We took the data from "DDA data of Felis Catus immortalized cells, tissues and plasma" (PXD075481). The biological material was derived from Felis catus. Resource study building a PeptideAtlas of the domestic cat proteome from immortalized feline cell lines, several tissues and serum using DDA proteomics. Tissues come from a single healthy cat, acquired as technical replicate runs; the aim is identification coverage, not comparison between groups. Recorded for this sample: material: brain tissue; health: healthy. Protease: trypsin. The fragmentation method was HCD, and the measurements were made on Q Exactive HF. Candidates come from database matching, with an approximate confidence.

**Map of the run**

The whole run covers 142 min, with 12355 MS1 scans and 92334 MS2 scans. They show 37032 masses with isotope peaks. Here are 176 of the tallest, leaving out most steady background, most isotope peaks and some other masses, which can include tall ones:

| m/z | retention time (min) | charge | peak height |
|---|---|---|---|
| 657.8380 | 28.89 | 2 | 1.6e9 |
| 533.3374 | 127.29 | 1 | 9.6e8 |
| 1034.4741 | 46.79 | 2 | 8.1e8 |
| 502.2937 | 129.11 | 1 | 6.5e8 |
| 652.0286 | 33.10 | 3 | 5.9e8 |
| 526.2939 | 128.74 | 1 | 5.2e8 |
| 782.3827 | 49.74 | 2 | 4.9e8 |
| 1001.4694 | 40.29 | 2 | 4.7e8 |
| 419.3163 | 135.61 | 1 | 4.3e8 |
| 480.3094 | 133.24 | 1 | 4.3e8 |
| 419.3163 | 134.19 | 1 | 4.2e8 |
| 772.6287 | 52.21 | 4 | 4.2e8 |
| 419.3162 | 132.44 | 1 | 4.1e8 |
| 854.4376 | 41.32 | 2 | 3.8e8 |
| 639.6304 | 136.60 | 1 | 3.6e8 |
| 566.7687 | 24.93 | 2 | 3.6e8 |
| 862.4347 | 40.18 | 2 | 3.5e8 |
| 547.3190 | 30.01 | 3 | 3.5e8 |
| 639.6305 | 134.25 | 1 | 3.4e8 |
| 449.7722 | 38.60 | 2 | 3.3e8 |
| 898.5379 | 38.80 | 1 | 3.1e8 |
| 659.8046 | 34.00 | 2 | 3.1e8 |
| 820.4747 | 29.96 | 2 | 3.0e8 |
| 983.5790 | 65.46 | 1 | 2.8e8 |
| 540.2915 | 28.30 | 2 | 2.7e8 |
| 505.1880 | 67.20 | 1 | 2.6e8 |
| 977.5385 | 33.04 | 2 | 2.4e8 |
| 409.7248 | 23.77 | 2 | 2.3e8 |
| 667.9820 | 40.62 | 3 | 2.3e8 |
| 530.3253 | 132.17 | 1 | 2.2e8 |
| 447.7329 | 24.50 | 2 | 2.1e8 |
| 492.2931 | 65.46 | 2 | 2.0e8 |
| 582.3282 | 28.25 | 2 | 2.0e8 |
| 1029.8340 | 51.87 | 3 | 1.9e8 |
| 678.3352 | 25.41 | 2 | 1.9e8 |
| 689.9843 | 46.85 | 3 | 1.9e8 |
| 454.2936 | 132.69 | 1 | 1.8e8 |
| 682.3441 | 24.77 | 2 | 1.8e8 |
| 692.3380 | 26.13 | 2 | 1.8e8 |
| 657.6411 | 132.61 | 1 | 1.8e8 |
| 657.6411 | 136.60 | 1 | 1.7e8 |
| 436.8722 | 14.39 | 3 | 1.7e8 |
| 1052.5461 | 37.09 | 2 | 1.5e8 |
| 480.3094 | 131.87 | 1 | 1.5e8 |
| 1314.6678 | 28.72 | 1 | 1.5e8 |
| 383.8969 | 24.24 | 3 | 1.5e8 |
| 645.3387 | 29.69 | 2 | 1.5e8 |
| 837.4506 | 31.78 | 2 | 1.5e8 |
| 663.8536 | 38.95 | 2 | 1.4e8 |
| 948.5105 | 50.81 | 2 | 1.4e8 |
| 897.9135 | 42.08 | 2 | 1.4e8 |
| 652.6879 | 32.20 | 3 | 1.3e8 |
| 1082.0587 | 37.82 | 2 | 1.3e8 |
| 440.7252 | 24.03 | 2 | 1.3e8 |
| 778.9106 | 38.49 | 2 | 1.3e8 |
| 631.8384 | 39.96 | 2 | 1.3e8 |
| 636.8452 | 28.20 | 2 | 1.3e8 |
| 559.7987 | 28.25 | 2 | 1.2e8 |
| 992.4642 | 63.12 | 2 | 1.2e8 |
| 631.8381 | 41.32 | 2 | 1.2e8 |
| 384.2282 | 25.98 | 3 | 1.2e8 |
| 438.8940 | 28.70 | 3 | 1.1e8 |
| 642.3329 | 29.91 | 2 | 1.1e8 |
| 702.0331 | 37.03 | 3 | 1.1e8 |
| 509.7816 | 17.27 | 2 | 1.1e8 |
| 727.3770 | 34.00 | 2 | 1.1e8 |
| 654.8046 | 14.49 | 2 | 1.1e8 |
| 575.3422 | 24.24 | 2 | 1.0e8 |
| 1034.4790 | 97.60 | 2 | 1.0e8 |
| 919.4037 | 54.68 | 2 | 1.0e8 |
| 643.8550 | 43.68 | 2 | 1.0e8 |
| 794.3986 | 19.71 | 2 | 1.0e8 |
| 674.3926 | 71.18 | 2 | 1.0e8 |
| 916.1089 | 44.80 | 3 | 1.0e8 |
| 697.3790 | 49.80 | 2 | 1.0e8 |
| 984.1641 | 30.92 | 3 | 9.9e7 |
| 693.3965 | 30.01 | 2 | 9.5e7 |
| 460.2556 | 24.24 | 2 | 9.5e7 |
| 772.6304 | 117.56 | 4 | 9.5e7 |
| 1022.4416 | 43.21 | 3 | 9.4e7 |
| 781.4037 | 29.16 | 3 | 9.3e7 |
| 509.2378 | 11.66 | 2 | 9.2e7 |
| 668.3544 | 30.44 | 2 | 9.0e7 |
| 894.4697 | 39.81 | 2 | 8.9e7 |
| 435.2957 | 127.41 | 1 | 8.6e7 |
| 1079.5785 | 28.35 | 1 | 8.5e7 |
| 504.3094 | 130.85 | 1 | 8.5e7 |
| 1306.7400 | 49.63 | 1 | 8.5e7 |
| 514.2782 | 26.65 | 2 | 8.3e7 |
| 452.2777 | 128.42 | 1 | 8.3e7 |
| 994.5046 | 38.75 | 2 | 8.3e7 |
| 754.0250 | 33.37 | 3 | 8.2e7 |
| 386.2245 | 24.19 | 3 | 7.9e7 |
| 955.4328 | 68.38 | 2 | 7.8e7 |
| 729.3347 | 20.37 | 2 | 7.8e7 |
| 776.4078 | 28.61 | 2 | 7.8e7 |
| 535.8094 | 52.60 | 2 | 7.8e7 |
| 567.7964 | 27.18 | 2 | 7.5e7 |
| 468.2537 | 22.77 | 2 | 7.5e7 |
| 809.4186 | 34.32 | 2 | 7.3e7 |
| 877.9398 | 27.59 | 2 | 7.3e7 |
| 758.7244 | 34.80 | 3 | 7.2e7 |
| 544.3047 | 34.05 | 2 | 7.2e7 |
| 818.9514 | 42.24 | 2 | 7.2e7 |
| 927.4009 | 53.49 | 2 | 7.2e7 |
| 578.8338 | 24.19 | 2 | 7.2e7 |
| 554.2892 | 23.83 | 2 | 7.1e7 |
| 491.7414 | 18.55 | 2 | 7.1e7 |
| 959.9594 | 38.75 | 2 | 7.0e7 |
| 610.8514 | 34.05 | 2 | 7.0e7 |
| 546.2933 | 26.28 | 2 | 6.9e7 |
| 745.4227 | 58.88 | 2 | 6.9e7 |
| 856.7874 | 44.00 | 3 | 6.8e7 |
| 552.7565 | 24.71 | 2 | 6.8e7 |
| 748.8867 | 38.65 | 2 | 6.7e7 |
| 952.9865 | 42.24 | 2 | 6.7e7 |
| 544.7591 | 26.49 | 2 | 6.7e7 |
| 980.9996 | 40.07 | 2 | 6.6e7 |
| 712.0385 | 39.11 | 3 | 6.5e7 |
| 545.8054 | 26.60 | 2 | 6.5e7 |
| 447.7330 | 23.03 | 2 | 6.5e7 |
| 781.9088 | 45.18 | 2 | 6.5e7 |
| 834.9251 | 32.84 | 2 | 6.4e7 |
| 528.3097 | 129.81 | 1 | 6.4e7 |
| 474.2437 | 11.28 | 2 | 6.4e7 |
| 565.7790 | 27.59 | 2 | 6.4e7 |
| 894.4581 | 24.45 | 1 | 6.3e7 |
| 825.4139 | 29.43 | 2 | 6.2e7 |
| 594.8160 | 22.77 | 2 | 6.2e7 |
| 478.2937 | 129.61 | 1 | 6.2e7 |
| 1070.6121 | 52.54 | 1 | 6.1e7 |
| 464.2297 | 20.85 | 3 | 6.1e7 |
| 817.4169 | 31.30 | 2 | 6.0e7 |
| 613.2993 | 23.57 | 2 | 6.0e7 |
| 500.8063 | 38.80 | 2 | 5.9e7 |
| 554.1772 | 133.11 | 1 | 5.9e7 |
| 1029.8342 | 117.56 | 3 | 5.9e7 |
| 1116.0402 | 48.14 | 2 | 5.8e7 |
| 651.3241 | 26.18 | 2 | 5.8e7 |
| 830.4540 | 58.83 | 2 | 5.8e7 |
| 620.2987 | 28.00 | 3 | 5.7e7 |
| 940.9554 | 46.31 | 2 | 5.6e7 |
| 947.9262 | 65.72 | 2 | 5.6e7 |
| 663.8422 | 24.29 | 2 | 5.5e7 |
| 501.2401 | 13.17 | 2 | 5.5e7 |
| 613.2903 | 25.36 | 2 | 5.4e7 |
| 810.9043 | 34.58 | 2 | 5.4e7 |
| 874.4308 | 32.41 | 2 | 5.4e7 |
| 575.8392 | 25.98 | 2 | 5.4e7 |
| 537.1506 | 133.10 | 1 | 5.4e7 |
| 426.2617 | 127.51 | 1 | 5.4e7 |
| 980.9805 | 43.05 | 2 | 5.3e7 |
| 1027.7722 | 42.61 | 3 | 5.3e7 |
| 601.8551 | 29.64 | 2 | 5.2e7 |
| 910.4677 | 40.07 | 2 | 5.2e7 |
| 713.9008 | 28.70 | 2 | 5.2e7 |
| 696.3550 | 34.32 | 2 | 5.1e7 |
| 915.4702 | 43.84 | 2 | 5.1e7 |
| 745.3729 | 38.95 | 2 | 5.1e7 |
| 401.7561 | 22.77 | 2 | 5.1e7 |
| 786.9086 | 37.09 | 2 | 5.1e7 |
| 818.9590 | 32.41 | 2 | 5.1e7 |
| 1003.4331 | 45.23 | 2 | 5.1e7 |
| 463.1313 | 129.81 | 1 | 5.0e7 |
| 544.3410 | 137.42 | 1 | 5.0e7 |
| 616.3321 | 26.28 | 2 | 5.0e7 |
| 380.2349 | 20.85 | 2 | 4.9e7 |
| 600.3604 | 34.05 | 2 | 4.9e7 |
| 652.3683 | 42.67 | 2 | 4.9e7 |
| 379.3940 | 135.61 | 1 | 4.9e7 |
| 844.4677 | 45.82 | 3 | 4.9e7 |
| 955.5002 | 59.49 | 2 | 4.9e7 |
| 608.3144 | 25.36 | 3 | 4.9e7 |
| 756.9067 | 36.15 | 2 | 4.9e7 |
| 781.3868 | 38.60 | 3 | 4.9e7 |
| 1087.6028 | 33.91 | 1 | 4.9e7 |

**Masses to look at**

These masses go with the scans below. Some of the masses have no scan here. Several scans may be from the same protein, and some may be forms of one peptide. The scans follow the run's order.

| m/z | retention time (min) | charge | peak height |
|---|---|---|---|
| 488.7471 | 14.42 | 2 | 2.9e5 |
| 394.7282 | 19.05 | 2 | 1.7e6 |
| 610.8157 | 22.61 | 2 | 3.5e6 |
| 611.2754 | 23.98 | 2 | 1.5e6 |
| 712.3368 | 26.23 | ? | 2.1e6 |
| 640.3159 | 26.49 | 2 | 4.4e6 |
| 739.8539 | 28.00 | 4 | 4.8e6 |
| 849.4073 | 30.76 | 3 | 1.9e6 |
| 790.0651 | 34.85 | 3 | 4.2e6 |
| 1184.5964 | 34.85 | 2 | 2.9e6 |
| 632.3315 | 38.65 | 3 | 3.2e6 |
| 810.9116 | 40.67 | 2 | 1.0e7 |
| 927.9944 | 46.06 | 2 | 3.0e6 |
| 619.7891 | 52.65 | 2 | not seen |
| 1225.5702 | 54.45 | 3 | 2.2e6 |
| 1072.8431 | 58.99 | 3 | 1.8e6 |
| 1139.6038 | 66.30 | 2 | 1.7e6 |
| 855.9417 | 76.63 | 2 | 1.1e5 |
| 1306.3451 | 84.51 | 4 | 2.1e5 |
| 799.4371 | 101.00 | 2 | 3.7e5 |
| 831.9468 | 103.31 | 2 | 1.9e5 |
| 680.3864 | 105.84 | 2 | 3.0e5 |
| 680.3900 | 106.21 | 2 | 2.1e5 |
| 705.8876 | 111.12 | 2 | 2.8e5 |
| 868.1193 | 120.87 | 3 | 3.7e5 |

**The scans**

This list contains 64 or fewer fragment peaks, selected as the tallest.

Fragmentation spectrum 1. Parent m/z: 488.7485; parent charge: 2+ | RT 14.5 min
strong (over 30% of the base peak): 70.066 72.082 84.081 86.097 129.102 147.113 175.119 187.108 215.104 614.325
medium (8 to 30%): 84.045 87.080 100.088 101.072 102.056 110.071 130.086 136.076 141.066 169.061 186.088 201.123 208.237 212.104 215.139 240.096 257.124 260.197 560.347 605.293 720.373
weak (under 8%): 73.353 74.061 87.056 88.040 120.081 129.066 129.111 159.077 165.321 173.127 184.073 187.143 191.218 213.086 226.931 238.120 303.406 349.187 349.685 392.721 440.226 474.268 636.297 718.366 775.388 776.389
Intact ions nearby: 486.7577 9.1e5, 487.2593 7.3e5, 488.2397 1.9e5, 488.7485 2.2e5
Sequence: ANAC[Carbamidomethyl]NSVIK (75%)
Source protein: Sarcoplasmic/endoplasmic reticulum calcium ATPase 2 (ATP2A2, Q00779), if the peptide is right
Fragment assignments: [(72.082, "immonium V"), (84.081, "immonium K-NH3"), (86.097, "immonium L/I"), (87.056, "immonium N"), (129.102, "y1-H2O"), (130.086, "y1-NH3"), (147.113, "y1"), (169.061, "b2-NH3"), (186.088, "b2"), (215.139, "y4-NH3++"), (240.096, "b3-NH3"), (257.124, "b3"), (260.197, "y2"), (720.373, "y6")]

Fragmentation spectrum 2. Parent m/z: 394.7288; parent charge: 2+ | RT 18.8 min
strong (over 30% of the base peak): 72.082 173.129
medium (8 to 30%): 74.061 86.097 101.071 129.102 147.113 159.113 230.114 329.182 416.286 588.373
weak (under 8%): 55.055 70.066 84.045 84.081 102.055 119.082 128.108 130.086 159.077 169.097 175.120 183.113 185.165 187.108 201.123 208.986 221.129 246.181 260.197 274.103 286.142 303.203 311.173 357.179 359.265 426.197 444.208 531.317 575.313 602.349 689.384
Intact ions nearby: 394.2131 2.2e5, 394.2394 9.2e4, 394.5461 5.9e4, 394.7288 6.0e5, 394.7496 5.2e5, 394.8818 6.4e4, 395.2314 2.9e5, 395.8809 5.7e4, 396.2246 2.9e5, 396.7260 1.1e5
Sequence: VSADLGVK (99%)
Source protein: Sepiapterin reductase (SPR, A0ABI7XKL8)
Fragment assignments: [(72.082, "immonium V"), (84.081, "immonium K-NH3"), (86.097, "immonium L/I"), (129.102, "y1-H2O"), (130.086, "y1-NH3"), (147.113, "y1"), (159.077, "int SA"), (159.113, "a2"), (169.097, "b2-H2O"), (187.108, "b2"), (246.181, "y2"), (274.103, "int SAD"), (286.142, "int DLG"), (303.203, "y3"), (357.179, "int ADLG"), (416.286, "y4"), (531.317, "y5"), (602.349, "y6"), (689.384, "y7")]

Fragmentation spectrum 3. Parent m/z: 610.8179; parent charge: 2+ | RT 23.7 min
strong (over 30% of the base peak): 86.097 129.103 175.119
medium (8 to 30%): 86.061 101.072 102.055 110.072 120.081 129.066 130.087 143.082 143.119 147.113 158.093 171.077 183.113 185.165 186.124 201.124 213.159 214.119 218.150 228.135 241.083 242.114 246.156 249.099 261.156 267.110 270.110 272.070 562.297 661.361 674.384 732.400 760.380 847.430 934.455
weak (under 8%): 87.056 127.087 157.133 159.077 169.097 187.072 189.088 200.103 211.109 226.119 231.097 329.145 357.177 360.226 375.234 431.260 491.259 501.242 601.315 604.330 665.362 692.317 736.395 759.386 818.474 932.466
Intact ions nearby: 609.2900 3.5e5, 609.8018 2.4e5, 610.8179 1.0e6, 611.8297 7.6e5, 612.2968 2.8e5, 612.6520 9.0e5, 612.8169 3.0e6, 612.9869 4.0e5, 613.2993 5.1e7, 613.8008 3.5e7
Sequence: INEQASFAVNK (99%)
Source protein: Sorting nexin 25 (SNX25, A0ABI7X3T0)
Fragment assignments: [(86.097, "immonium L/I"), (87.056, "immonium N"), (101.072, "immonium Q"), (102.055, "immonium E"), (120.081, "immonium F"), (129.103, "y1-H2O"), (130.087, "y1-NH3"), (147.113, "y1"), (211.109, "b2-NH3"), (228.135, "b2"), (261.156, "y2"), (329.145, "int EQA"), (357.177, "b3"), (360.226, "y3"), (431.260, "y4"), (665.362, "y6"), (736.395, "y7"), (847.430, "y8-NH3")]

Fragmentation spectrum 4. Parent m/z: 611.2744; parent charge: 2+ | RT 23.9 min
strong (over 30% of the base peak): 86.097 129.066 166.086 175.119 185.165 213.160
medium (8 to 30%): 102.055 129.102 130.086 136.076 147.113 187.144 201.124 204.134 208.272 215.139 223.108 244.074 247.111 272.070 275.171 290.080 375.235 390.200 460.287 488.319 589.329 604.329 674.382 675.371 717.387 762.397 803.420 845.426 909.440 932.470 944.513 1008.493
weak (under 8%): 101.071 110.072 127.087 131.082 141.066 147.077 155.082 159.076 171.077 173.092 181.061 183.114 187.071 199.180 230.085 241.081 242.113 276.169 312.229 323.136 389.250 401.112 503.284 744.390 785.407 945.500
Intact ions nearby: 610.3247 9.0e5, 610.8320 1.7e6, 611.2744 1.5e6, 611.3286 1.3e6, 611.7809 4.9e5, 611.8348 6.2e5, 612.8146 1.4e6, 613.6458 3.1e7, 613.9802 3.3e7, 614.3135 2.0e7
Sequence: EC[Carbamidomethyl]EEGEISIR (99%)
Source protein: Utrophin (UTRN, A0ABI7X2K6)
Fragment assignments: [(86.097, "immonium L/I"), (102.055, "a1"), (175.119, "y1"), (272.070, "b2-H2O"), (290.080, "b2"), (375.235, "y3"), (401.112, "b3-H2O"), (488.319, "y4"), (674.382, "y6"), (803.420, "y7"), (932.470, "y8")]
Another precursor seems to contribute: VIVM[Oxidation]SATLDAGK/2 at m/z 610.83, with y1 147.113, y2 204.134, b2 213.160, y3 275.171, b3 312.229, y4 390.200, y5 503.284, y6 604.329, y7 675.371, y8 762.397, y9 909.440

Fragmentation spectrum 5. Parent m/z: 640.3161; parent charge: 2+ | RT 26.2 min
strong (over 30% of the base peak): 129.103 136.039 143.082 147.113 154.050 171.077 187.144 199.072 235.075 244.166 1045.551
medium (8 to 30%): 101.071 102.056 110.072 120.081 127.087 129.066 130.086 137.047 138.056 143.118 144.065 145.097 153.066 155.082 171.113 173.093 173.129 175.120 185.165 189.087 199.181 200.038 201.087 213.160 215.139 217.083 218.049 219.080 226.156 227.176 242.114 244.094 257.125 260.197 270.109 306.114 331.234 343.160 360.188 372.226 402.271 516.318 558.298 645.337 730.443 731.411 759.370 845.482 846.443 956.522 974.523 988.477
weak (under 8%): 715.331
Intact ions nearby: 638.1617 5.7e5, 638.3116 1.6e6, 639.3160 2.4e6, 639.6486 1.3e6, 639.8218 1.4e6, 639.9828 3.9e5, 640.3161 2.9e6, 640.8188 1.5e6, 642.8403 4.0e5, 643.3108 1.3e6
Sequence: SM[Oxidation]AEDTINAAIK (99%)
Source protein: Glycerol-3-phosphate dehydrogenase, mitochondrial (GPD2, A0ABI7ZWU8)
Fragment assignments: [(102.056, "immonium E"), (129.103, "y1-H2O"), (130.086, "y1-NH3"), (147.113, "y1"), (171.077, "b2-CH4SO"), (235.075, "b2"), (242.114, "b3-CH4SO"), (257.125, "int NAA"), (260.197, "y2"), (306.114, "b3"), (331.234, "y3"), (402.271, "y4"), (516.318, "y5"), (730.443, "y7"), (845.482, "y8"), (974.523, "y9"), (1045.551, "y10")]

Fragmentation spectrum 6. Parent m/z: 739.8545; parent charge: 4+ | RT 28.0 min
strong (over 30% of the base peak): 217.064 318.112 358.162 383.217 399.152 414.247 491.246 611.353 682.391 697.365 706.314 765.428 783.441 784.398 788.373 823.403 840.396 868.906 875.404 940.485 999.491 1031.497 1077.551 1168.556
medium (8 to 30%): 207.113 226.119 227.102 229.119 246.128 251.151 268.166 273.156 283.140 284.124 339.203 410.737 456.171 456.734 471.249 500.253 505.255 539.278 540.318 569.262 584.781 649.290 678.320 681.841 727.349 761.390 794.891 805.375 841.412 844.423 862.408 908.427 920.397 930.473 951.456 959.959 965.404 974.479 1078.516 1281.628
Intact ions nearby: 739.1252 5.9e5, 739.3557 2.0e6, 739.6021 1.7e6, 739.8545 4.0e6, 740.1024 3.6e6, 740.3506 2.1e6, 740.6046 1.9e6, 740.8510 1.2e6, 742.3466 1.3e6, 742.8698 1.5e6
Sequence: ASGKPVAATM[Oxidation]C[Carbamidomethyl]IGPEGDLHGISPGEC[Carbamidomethyl]AVR as its M+3 isotope (85%)
Source protein: Betaine--homocysteine S-methyltransferase 1 (BHMT, A0ABI7YFE4)
Fragment assignments: [(268.166, "int PVA"), (273.156, "int SGK"), (284.124, "int GPE"), (339.203, "int PVAA"), (383.217, "b9-H2O++"), (399.152, "int PEGD"), (456.734, "b10-H2O++"), (505.255, "y4"), (540.318, "b6"), (611.353, "b7"), (682.391, "b8"), (765.428, "b9-H2O"), (783.441, "b9"), (788.373, "y7"), (805.375, "y23+++"), (875.404, "y8"), (930.473, "b10"), (1031.497, "b21-NH3++")]

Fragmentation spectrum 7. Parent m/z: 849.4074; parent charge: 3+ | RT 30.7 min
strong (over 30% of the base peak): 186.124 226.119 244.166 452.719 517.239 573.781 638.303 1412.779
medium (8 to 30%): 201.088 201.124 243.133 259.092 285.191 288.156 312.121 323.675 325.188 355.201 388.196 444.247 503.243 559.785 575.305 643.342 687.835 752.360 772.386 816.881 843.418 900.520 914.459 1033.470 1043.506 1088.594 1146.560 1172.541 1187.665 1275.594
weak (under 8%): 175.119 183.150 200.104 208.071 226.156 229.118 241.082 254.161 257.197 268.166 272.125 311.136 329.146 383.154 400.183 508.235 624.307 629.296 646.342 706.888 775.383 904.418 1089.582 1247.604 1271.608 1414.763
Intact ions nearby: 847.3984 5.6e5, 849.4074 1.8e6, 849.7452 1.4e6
Sequence: RPSPHAEEELEVEEAAEAQAEPK (99%)
Source protein: Microtubule-associated protein (MAP2, A0ABI7YUH5)
Fragment assignments: [(200.104, "int AQ"), (201.088, "int AE"), (201.124, "int EV-CO"), (226.156, "y2-H2O"), (229.118, "int EV"), (241.082, "int EE-H2O"), (243.133, "int EL"), (244.166, "y2"), (254.161, "b2"), (259.092, "int EE"), (272.125, "int EAA"), (288.156, "b5++"), (311.136, "int EAQ-H2O"), (323.675, "b6++"), (329.146, "int EAQ"), (355.201, "y3-H2O"), (388.196, "b7++"), (400.183, "int AEAQ"), (444.247, "y4"), (452.719, "b8++"), (508.235, "b9-H2O++"), (517.239, "b9++"), (573.781, "b10++"), (575.305, "b5"), (629.296, "b11-H2O++"), (638.303, "b11++"), (643.342, "y6"), (646.342, "b6"), (687.835, "b12++"), (752.360, "b13++"), (772.386, "y7"), (775.383, "b7"), (816.881, "b14++"), (843.418, "y8"), (904.418, "b8"), (914.459, "y9"), (1033.470, "b9"), (1043.506, "y10"), (1146.560, "b10"), (1172.541, "y11"), (1247.604, "a11"), (1271.608, "y12"), (1275.594, "b11")]

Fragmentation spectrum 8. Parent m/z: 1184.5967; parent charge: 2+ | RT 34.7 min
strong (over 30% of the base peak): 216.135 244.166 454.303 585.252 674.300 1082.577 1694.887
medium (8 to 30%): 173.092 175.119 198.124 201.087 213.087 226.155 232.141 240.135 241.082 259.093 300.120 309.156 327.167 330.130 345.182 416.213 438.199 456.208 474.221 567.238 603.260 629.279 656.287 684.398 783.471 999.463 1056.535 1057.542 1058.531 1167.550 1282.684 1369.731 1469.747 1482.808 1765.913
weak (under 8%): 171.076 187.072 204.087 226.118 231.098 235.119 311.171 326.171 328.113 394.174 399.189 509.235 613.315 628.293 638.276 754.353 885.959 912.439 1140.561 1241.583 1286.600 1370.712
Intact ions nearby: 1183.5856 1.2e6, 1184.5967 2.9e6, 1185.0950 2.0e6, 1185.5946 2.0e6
Sequence: EESKEAPDISVTPSDVTEPLPK (99%)
Source protein: Microtubule-associated protein (MAP2, A0ABI7YUH5)
Fragment assignments: [(173.092, "int EA-CO"), (198.124, "int SK-H2O"), (201.087, "int EA"), (213.087, "int PD"), (216.135, "int SK"), (226.155, "y2-H2O"), (231.098, "a2"), (241.082, "b2-H2O"), (244.166, "y2"), (259.093, "b2"), (300.120, "int PSD"), (326.171, "int PDI"), (328.113, "b3-H2O"), (399.189, "int PSDV"), (416.213, "int SKEA"), (454.303, "y4"), (456.208, "b4-H2O"), (474.221, "b4"), (585.252, "b5-H2O"), (603.260, "b5"), (613.315, "int PDISVT"), (629.279, "int PSDVTE"), (656.287, "b6-H2O"), (674.300, "b6"), (684.398, "y6"), (783.471, "y7"), (999.463, "b9"), (1082.577, "y10"), (1167.550, "b11-H2O"), (1282.684, "y12"), (1286.600, "b12"), (1369.731, "y13"), (1482.808, "y14"), (1694.887, "y16"), (1765.913, "y17")]

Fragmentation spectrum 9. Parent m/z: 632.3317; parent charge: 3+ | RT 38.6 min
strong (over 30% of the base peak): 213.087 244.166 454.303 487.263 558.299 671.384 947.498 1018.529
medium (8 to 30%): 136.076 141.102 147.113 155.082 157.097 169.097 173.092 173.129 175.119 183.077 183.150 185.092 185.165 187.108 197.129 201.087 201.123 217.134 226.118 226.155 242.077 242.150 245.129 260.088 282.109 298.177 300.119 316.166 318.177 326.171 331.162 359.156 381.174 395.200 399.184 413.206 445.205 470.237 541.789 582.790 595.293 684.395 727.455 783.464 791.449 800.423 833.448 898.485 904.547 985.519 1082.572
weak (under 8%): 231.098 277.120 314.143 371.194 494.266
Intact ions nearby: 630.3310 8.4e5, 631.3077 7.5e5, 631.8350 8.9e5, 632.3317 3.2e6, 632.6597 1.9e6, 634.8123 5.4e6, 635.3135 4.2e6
Against scan 8, this peptide measures about 473.21 Da lighter. Recurring here: that scan's y2, y4, y6, y7 and y10.
Sequence: EAPDISVTPSDVTEPLPK (99%)
Source protein: Microtubule-associated protein (MAP2, A0ABI7YUH5)
Fragment assignments: [(147.113, "y1"), (173.092, "a2"), (183.077, "b2-H2O"), (201.087, "b2"), (226.155, "y2-H2O"), (244.166, "y2"), (282.109, "int PSD-H2O"), (298.177, "int VTP"), (300.119, "int PSD"), (326.171, "int PDI"), (413.206, "int PDIS"), (454.303, "y4"), (541.789, "y10++"), (684.395, "y6"), (783.464, "y7"), (898.485, "y8"), (985.519, "y9"), (1082.572, "y10")]

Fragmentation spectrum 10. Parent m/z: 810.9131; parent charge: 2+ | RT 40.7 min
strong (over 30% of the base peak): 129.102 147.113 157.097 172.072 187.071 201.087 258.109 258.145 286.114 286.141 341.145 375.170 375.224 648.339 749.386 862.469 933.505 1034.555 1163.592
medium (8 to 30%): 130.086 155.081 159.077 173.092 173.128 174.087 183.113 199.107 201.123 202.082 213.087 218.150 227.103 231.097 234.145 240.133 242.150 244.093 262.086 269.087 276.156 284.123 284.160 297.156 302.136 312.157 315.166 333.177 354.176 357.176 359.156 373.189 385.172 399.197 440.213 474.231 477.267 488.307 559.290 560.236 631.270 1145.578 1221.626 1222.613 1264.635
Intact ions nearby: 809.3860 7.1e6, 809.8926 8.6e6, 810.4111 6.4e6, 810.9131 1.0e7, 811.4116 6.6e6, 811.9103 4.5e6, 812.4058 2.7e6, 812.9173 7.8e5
Sequence: VGEATETALTC[Carbamidomethyl]LVEK (99%)
Source protein: a variant or close relative of Sarcoplasmic/endoplasmic reticulum calcium ATPase 2 (ATP2A2, Q00779)
Fragment assignments: [(129.102, "a2"), (130.086, "y1-NH3"), (147.113, "y1"), (155.081, "int AT-H2O"), (157.097, "b2"), (159.077, "int GE-CO"), (173.092, "int AT"), (187.071, "int GE"), (201.087, "int EA"), (213.087, "int TE-H2O"), (231.097, "int TE"), (258.109, "int GEA"), (258.145, "a3"), (262.086, "int TC[Carbamidomethyl]"), (276.156, "y2"), (284.123, "int EAT-H2O"), (286.141, "b3"), (302.136, "int EAT"), (357.176, "b4"), (359.156, "int GEAT"), (373.189, "int C[Carbamidomethyl]LV"), (375.170, "int LTC[Carbamidomethyl]"), (375.224, "y3"), (440.213, "b5-H2O"), (488.307, "y4"), (648.339, "y5"), (749.386, "y6"), (862.469, "y7"), (933.505, "y8"), (1034.555, "y9"), (1145.578, "y10-H2O"), (1163.592, "y10"), (1264.635, "y11")]

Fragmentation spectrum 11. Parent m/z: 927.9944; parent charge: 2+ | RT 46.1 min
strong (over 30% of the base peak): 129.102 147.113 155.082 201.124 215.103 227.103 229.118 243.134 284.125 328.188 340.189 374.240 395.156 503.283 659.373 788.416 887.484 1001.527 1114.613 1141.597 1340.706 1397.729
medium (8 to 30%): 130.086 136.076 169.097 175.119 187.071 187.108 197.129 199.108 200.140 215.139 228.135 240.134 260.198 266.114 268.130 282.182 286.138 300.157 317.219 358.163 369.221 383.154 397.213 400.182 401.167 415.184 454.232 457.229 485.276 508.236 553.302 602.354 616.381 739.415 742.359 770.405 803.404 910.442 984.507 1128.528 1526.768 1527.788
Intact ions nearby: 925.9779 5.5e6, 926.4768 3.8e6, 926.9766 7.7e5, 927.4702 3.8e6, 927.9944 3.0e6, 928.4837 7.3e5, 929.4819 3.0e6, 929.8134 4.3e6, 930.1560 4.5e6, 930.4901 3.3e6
Sequence: DILDGTVPAQGGDSILQR (90%)
Source protein: protein disulfide-isomerase (TMX3, A0ABI7X3V7)
Fragment assignments: [(175.119, "y1"), (201.124, "a2"), (229.118, "b2"), (457.229, "b4"), (616.381, "y5"), (1141.597, "y11")]
Another precursor seems to contribute: VDIEGPEINVEGVEGGLK/2 at m/z 927.48, with y1 147.113, b2 215.103, y2 260.198, y3 317.219, b3 328.188, y4 374.240, y5 503.283, y6 602.354, y7 659.373, y8 788.416, y9 887.484, y10 1001.527, y11 1114.613, y13 1340.706, y14 1397.729, y15 1526.768

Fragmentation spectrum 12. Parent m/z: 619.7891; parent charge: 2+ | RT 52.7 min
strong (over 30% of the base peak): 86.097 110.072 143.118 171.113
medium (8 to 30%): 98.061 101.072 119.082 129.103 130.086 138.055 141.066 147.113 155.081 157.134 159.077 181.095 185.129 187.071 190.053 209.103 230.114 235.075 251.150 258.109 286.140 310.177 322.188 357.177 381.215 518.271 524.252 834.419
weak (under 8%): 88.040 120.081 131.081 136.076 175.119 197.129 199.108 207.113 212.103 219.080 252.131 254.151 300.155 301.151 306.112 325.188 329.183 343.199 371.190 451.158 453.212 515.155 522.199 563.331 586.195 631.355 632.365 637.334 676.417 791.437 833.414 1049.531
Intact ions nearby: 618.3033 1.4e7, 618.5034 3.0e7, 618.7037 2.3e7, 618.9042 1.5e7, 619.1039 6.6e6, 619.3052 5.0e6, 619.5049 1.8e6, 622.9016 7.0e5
Sequence: [Acetyl]-M[Oxidation]EEDLFQLR (99%)
Source protein: Synaptic vesicle 2-related protein (SVOP, A0ABI8AD75)
Fragment assignments: [(86.097, "immonium L/I"), (88.040, "immonium D"), (101.072, "immonium Q"), (120.081, "immonium F"), (175.119, "y1"), (190.053, "b1"), (563.331, "y4"), (676.417, "y5"), (791.437, "y6"), (1049.531, "y8")]
Another precursor seems to contribute: VADALTQAVAHM[Oxidation]DDLPTAM[Oxidation]SALSDLHAYK/5 at m/z 618.30, with y1 147.113, b2 171.113, b3 286.140, y2 310.177, b4 357.177, y3 381.215, y4 518.271, y5 631.355, y7 833.414

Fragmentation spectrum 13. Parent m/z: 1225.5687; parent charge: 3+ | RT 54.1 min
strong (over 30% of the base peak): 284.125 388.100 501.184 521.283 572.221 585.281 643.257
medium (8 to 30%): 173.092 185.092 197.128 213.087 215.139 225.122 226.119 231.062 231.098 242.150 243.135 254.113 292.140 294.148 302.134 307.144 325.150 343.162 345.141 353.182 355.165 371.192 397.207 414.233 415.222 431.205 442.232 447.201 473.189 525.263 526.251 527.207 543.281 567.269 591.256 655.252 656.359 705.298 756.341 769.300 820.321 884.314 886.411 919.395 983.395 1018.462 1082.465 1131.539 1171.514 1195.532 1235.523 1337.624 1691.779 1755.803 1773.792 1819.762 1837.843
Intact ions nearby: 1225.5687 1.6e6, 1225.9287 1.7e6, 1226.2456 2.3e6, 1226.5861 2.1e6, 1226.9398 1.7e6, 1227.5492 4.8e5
Sequence: ATELQLEATQDLTPSSAVPQEGDM[Oxidation]FLSVDPGHM[Oxidation]K (90%)
Source protein: Microtubule-associated protein (MAP2, A0ABI7YUH5)
Fragment assignments: [(173.092, "b2"), (284.125, "b3-H2O"), (292.140, "int PGH"), (294.148, "y2"), (302.134, "b3"), (343.162, "int PSSA"), (345.141, "int TQD"), (353.182, "int ELQ-H2O"), (371.192, "int ELQ"), (397.207, "b4-H2O"), (415.222, "b4"), (431.205, "y3"), (442.232, "int QLEA"), (521.283, "y5-CH4SO"), (525.263, "b5-H2O"), (526.251, "b5-NH3"), (527.207, "int PQEGD"), (543.281, "b5"), (585.281, "y5"), (656.359, "b6"), (886.411, "y8"), (1755.803, "b33-H2O++")]

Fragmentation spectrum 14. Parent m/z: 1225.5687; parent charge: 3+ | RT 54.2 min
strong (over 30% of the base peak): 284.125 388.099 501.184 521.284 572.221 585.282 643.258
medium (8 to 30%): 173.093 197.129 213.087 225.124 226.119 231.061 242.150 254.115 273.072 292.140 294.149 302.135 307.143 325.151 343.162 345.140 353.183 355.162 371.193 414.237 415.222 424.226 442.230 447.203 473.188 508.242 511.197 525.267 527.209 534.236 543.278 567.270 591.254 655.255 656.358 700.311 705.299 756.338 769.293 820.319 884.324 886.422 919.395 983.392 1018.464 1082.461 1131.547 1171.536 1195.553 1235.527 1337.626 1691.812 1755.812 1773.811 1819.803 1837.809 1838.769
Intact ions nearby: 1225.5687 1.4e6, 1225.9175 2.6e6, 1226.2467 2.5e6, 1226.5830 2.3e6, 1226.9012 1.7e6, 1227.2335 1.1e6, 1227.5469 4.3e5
Same precursor as scan 13 and at about the same time. Recurring here: that scan's b2, b3, b4, b5, b6, y2 and y5.
Sequence: ATELQLEATQDLTPSSAVPQEGDM[Oxidation]FLSVDPGHM[Oxidation]K (90%)
Source protein: Microtubule-associated protein (MAP2, A0ABI7YUH5)
Fragment assignments: [(173.093, "b2"), (284.125, "b3-H2O"), (292.140, "int PGH"), (294.149, "y2"), (302.135, "b3"), (343.162, "int PSSA"), (345.140, "int TQD"), (353.183, "int ELQ-H2O"), (355.162, "int PQE"), (371.193, "int ELQ"), (415.222, "b4"), (442.230, "int QLEA"), (521.284, "y5-CH4SO"), (525.267, "b5-H2O"), (527.209, "int PQEGD"), (543.278, "b5"), (585.282, "y5"), (656.358, "b6"), (700.311, "y6"), (1755.812, "b33-H2O++"), (1819.803, "y16")]

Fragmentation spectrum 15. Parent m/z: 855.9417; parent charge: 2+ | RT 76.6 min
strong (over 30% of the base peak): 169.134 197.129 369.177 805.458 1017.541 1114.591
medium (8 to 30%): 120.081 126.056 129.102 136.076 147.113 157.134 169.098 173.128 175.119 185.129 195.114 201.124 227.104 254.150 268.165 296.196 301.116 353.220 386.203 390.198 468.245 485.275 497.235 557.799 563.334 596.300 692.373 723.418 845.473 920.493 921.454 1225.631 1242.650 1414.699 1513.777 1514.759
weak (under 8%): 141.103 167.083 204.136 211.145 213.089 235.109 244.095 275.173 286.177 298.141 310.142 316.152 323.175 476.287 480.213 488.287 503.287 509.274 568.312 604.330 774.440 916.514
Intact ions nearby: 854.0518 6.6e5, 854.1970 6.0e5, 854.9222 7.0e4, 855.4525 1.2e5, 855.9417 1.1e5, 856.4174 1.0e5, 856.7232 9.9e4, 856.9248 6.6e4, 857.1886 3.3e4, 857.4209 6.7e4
Sequence: ISDFGQM[Oxidation]AAGLTIDAGK (90%)
Source protein: Microtubule-associated protein (MAP2, A0ABI7YUH5)
Fragment assignments: [(120.081, "immonium F"), (129.102, "y1-H2O"), (147.113, "y1"), (173.128, "a2"), (201.124, "b2"), (204.136, "y2"), (275.173, "y3"), (298.141, "b3-H2O"), (316.152, "b3"), (390.198, "y4"), (485.275, "y5-H2O"), (503.287, "y5"), (596.300, "y12++"), (604.330, "y6"), (774.440, "y8"), (845.473, "y9"), (916.514, "y10")]
Another precursor seems to contribute: VPVGDQPPDIEFQIR/2 at m/z 855.45, with y1 175.119, b2 197.129, b3 296.196, b4 353.220, b5 468.245, y4 563.334, y5 692.373, y6 805.458, y7 920.493, y8 1017.541, y9 1114.591, y10 1242.650, y12 1414.699, y13 1513.777

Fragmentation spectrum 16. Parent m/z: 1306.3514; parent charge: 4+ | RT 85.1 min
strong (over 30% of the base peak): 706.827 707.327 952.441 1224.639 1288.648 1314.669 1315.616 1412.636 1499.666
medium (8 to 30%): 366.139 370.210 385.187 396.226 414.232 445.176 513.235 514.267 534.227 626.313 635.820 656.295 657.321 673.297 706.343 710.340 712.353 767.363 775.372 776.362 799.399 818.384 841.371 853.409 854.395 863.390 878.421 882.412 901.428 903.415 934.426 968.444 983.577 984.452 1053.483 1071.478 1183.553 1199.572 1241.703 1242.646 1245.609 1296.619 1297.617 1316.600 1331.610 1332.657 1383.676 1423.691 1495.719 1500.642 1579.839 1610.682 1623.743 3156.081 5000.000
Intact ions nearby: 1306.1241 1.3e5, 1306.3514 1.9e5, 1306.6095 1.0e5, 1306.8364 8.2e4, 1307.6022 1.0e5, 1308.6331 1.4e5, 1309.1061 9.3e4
Sequence: no confident match

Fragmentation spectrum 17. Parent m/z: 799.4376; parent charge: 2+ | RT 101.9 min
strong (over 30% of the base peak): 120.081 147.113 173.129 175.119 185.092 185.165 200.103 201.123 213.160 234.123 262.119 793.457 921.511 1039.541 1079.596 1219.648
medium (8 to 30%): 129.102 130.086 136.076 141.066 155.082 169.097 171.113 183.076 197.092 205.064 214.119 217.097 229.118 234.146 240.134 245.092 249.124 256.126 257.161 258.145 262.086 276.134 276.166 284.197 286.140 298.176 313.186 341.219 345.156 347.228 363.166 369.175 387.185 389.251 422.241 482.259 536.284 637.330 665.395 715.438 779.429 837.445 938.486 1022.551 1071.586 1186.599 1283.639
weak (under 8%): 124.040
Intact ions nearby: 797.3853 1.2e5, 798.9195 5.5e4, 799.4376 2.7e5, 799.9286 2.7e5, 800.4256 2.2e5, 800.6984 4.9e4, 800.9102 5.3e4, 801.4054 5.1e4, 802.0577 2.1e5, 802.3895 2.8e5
Sequence: LVAQFTTSLTNFQK (99%)
Source protein: Syntaxin-7 (STX7, A0ABI7XLM4)
Fragment assignments: [(120.081, "immonium F"), (129.102, "y1-H2O"), (130.086, "y1-NH3"), (147.113, "y1"), (185.165, "a2"), (213.160, "b2"), (257.161, "y2-H2O"), (258.145, "y2-NH3"), (284.197, "b3"), (345.156, "int TNF-H2O"), (363.166, "int TNF"), (422.241, "y3"), (536.284, "y4"), (637.330, "y5"), (837.445, "y7"), (938.486, "y8"), (1039.541, "y9"), (1186.599, "y10")]

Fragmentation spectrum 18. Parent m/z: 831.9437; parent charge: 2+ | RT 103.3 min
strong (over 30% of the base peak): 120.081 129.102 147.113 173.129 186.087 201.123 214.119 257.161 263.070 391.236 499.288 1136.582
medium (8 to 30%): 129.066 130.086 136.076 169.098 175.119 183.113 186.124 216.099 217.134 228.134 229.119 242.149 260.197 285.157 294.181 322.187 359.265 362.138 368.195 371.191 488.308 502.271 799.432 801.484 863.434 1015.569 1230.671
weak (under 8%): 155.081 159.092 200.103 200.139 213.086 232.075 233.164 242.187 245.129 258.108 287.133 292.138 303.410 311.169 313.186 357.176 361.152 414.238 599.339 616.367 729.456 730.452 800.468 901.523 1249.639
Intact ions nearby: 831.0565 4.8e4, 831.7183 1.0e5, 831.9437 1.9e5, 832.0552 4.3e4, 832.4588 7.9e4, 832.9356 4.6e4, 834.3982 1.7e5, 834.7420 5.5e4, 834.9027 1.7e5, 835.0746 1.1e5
Sequence: TVVNISSVC[Carbamidomethyl]ALQPFK (99%)
Source protein: Sepiapterin reductase (SPR, A0ABI7XKL8)
Fragment assignments: [(120.081, "immonium F"), (129.102, "y1-H2O"), (130.086, "y1-NH3"), (147.113, "y1"), (173.129, "a2"), (183.113, "b2-H2O"), (201.123, "b2"), (294.181, "y2"), (313.186, "int VVN"), (391.236, "y3"), (414.238, "b4"), (502.271, "y4-NH3"), (863.434, "y7"), (1136.582, "y10"), (1249.639, "y11")]

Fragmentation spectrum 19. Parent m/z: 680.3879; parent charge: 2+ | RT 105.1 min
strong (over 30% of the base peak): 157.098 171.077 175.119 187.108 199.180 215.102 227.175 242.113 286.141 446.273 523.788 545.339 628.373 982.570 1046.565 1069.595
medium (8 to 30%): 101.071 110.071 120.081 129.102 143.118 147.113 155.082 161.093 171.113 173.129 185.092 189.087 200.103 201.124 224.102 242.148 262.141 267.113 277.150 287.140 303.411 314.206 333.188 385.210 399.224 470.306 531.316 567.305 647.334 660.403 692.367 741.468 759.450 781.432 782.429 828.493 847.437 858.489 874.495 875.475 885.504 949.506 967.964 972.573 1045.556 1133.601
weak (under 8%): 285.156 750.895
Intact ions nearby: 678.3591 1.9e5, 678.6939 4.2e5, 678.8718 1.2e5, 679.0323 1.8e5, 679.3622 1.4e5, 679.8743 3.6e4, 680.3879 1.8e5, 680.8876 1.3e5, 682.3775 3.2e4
Sequence: LLSPGSLM[Oxidation]VLSAR (99%)
Source protein: Sepiapterin reductase (SPR, A0ABI7XKL8)
Fragment assignments: [(175.119, "y1"), (199.180, "a2"), (224.102, "int SPG-H2O"), (227.175, "b2"), (242.113, "int SPG"), (314.206, "b3"), (333.188, "y3"), (446.273, "y4"), (523.788, "y10++"), (545.339, "y5"), (567.305, "y11++"), (628.373, "y6-CH4SO"), (692.367, "y6"), (828.493, "y8-CH4SO"), (874.495, "y8-H2O"), (875.475, "y8-NH3"), (949.506, "y9"), (982.570, "y10-CH4SO"), (1046.565, "y10"), (1069.595, "y11-CH4SO"), (1133.601, "y11")]

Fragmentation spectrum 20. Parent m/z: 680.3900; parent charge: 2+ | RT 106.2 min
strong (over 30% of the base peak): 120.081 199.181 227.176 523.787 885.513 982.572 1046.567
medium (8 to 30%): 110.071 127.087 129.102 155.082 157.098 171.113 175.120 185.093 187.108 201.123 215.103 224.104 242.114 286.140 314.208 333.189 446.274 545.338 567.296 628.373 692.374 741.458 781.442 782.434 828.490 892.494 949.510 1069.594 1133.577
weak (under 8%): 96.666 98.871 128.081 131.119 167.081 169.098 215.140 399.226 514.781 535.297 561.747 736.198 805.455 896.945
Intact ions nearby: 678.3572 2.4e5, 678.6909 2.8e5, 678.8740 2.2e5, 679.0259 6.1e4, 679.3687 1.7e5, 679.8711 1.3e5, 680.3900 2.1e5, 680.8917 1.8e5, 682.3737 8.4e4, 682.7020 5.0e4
Same precursor as scan 19. The peaks in common include that scan's y3, y4, y5, y6, y9, y10, y10++ and y11++.
Sequence: LLSPGSLM[Oxidation]VLSAR (99%)
Source protein: Sepiapterin reductase (SPR, A0ABI7XKL8)
Fragment assignments: [(127.087, "int PG-CO"), (155.082, "int PG"), (157.098, "int SP-CO"), (167.081, "int SP-H2O"), (175.120, "y1"), (185.093, "int SP"), (199.181, "a2"), (201.123, "int LS"), (224.104, "int SPG-H2O"), (227.176, "b2"), (242.114, "int SPG"), (314.208, "b3"), (333.189, "y3"), (446.274, "y4"), (514.781, "y10-H2O++"), (523.787, "y10++"), (545.338, "y5"), (567.296, "y11++"), (628.373, "y6-CH4SO"), (692.374, "y6"), (741.458, "y7-CH4SO"), (805.455, "y7"), (828.490, "y8-CH4SO"), (885.513, "y9-CH4SO"), (892.494, "y8"), (949.510, "y9"), (982.572, "y10-CH4SO"), (1046.567, "y10"), (1069.594, "y11-CH4SO")]

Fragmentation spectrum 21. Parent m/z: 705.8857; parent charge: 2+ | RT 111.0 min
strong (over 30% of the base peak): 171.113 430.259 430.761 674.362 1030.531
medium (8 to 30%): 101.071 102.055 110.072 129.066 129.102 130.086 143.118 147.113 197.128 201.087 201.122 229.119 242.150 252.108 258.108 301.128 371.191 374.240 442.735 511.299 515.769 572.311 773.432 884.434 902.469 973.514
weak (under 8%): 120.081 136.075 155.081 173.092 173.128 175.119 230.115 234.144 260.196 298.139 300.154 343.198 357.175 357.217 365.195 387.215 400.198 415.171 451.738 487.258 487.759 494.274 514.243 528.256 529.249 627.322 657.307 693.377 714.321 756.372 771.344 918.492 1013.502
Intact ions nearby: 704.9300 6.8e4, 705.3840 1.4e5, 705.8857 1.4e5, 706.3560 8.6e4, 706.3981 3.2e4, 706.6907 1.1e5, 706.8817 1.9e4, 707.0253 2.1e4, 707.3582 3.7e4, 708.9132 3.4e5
Sequence: unidentified

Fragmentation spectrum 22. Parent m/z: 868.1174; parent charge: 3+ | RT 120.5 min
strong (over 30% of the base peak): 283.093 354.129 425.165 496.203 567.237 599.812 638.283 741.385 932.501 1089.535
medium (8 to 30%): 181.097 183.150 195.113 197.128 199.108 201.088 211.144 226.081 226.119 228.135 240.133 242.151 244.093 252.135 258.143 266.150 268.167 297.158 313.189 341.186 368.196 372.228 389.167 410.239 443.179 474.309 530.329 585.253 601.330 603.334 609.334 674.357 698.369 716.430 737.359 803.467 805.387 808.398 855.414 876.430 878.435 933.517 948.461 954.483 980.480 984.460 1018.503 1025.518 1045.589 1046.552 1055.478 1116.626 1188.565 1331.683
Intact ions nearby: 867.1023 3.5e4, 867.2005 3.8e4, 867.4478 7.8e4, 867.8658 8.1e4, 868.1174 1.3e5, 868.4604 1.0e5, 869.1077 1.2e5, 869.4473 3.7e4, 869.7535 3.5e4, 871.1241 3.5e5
Sequence: STEALPEKTDAVNEALESLESVLR as its M+1 isotope (75%); alternatively STEALPEKTDAVN[Deamidated]EALESLESVLR (15%)
Either deamidation, or the instrument picked a heavier isotope.
Source protein: Utrophin (UTRN, A0ABI7X2K6)
Fragment assignments for the leading candidate: [(389.167, "b4"), (474.309, "y4"), (716.430, "y6"), (803.467, "y7"), (932.501, "y8"), (1045.589, "y9"), (1055.478, "b10-NH3"), (1116.626, "y10")]

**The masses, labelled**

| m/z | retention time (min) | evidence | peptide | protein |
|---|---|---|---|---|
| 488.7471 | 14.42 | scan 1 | ANAC[Carbamidomethyl]NSVIK (uncertain) | ATP2A2, if the peptide is right |
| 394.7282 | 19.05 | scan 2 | VSADLGVK | SPR |
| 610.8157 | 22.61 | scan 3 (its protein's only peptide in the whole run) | INEQASFAVNK | SNX25 (rests on one peptide) |
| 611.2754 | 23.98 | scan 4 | EC[Carbamidomethyl]EEGEISIR | UTRN |
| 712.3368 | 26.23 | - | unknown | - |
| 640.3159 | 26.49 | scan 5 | SM[Oxidation]AEDTINAAIK | GPD2 |
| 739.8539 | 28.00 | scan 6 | ASGKPVAATM[Oxidation]C[Carbamidomethyl]IGPEGDLHGISPGEC[Carbamidomethyl]AVR as its M+3 isotope | BHMT |
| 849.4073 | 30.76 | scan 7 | RPSPHAEEELEVEEAAEAQAEPK | MAP2 |
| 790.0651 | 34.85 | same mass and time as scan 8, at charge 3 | EESKEAPDISVTPSDVTEPLPK | MAP2 |
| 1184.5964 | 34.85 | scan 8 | EESKEAPDISVTPSDVTEPLPK | MAP2 |
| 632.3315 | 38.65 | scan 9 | EAPDISVTPSDVTEPLPK | MAP2 |
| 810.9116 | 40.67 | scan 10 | VGEATETALTC[Carbamidomethyl]LVEK | a variant or close relative of ATP2A2 |
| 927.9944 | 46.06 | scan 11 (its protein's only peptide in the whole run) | DILDGTVPAQGGDSILQR | TMX3 (rests on one peptide) |
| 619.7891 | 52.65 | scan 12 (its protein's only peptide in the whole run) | [Acetyl]-M[Oxidation]EEDLFQLR | SVOP (rests on one peptide) |
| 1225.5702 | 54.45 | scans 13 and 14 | ATELQLEATQDLTPSSAVPQEGDM[Oxidation]FLSVDPGHM[Oxidation]K | MAP2 |
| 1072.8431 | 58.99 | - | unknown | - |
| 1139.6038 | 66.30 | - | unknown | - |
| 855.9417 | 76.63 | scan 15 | ISDFGQM[Oxidation]AAGLTIDAGK | MAP2 |
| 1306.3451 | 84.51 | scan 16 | unknown | - |
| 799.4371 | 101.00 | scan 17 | LVAQFTTSLTNFQK | STX7 |
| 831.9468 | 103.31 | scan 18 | TVVNISSVC[Carbamidomethyl]ALQPFK | SPR |
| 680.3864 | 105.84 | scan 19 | LLSPGSLM[Oxidation]VLSAR | SPR |
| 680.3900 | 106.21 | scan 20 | LLSPGSLM[Oxidation]VLSAR | SPR |
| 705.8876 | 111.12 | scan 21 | unknown | - |
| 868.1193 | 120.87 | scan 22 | STEALPEKTDAVNEALESLESVLR as its M+1 isotope (uncertain) | UTRN |

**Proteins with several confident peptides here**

- Scans 2, 18, 19 and 20: 3 peptides of Sepiapterin reductase (SPR, A0ABI7XKL8). These scans cover residues 36-48, 72-79 and 157-171 of its 267 residues.
- Scans 4 and 22: 2 peptides of Utrophin (UTRN, A0ABI7X2K6). These scans cover residues 279-288 and 1261-1284 of its 3436 residues.
- Scans 7, 8, 9, 13, 14 and 15: 5 peptides of Microtubule-associated protein (MAP2, A0ABI7YUH5). These scans cover residues 1224-1274, 1376-1397 and 1496-1518 of its 2001 residues.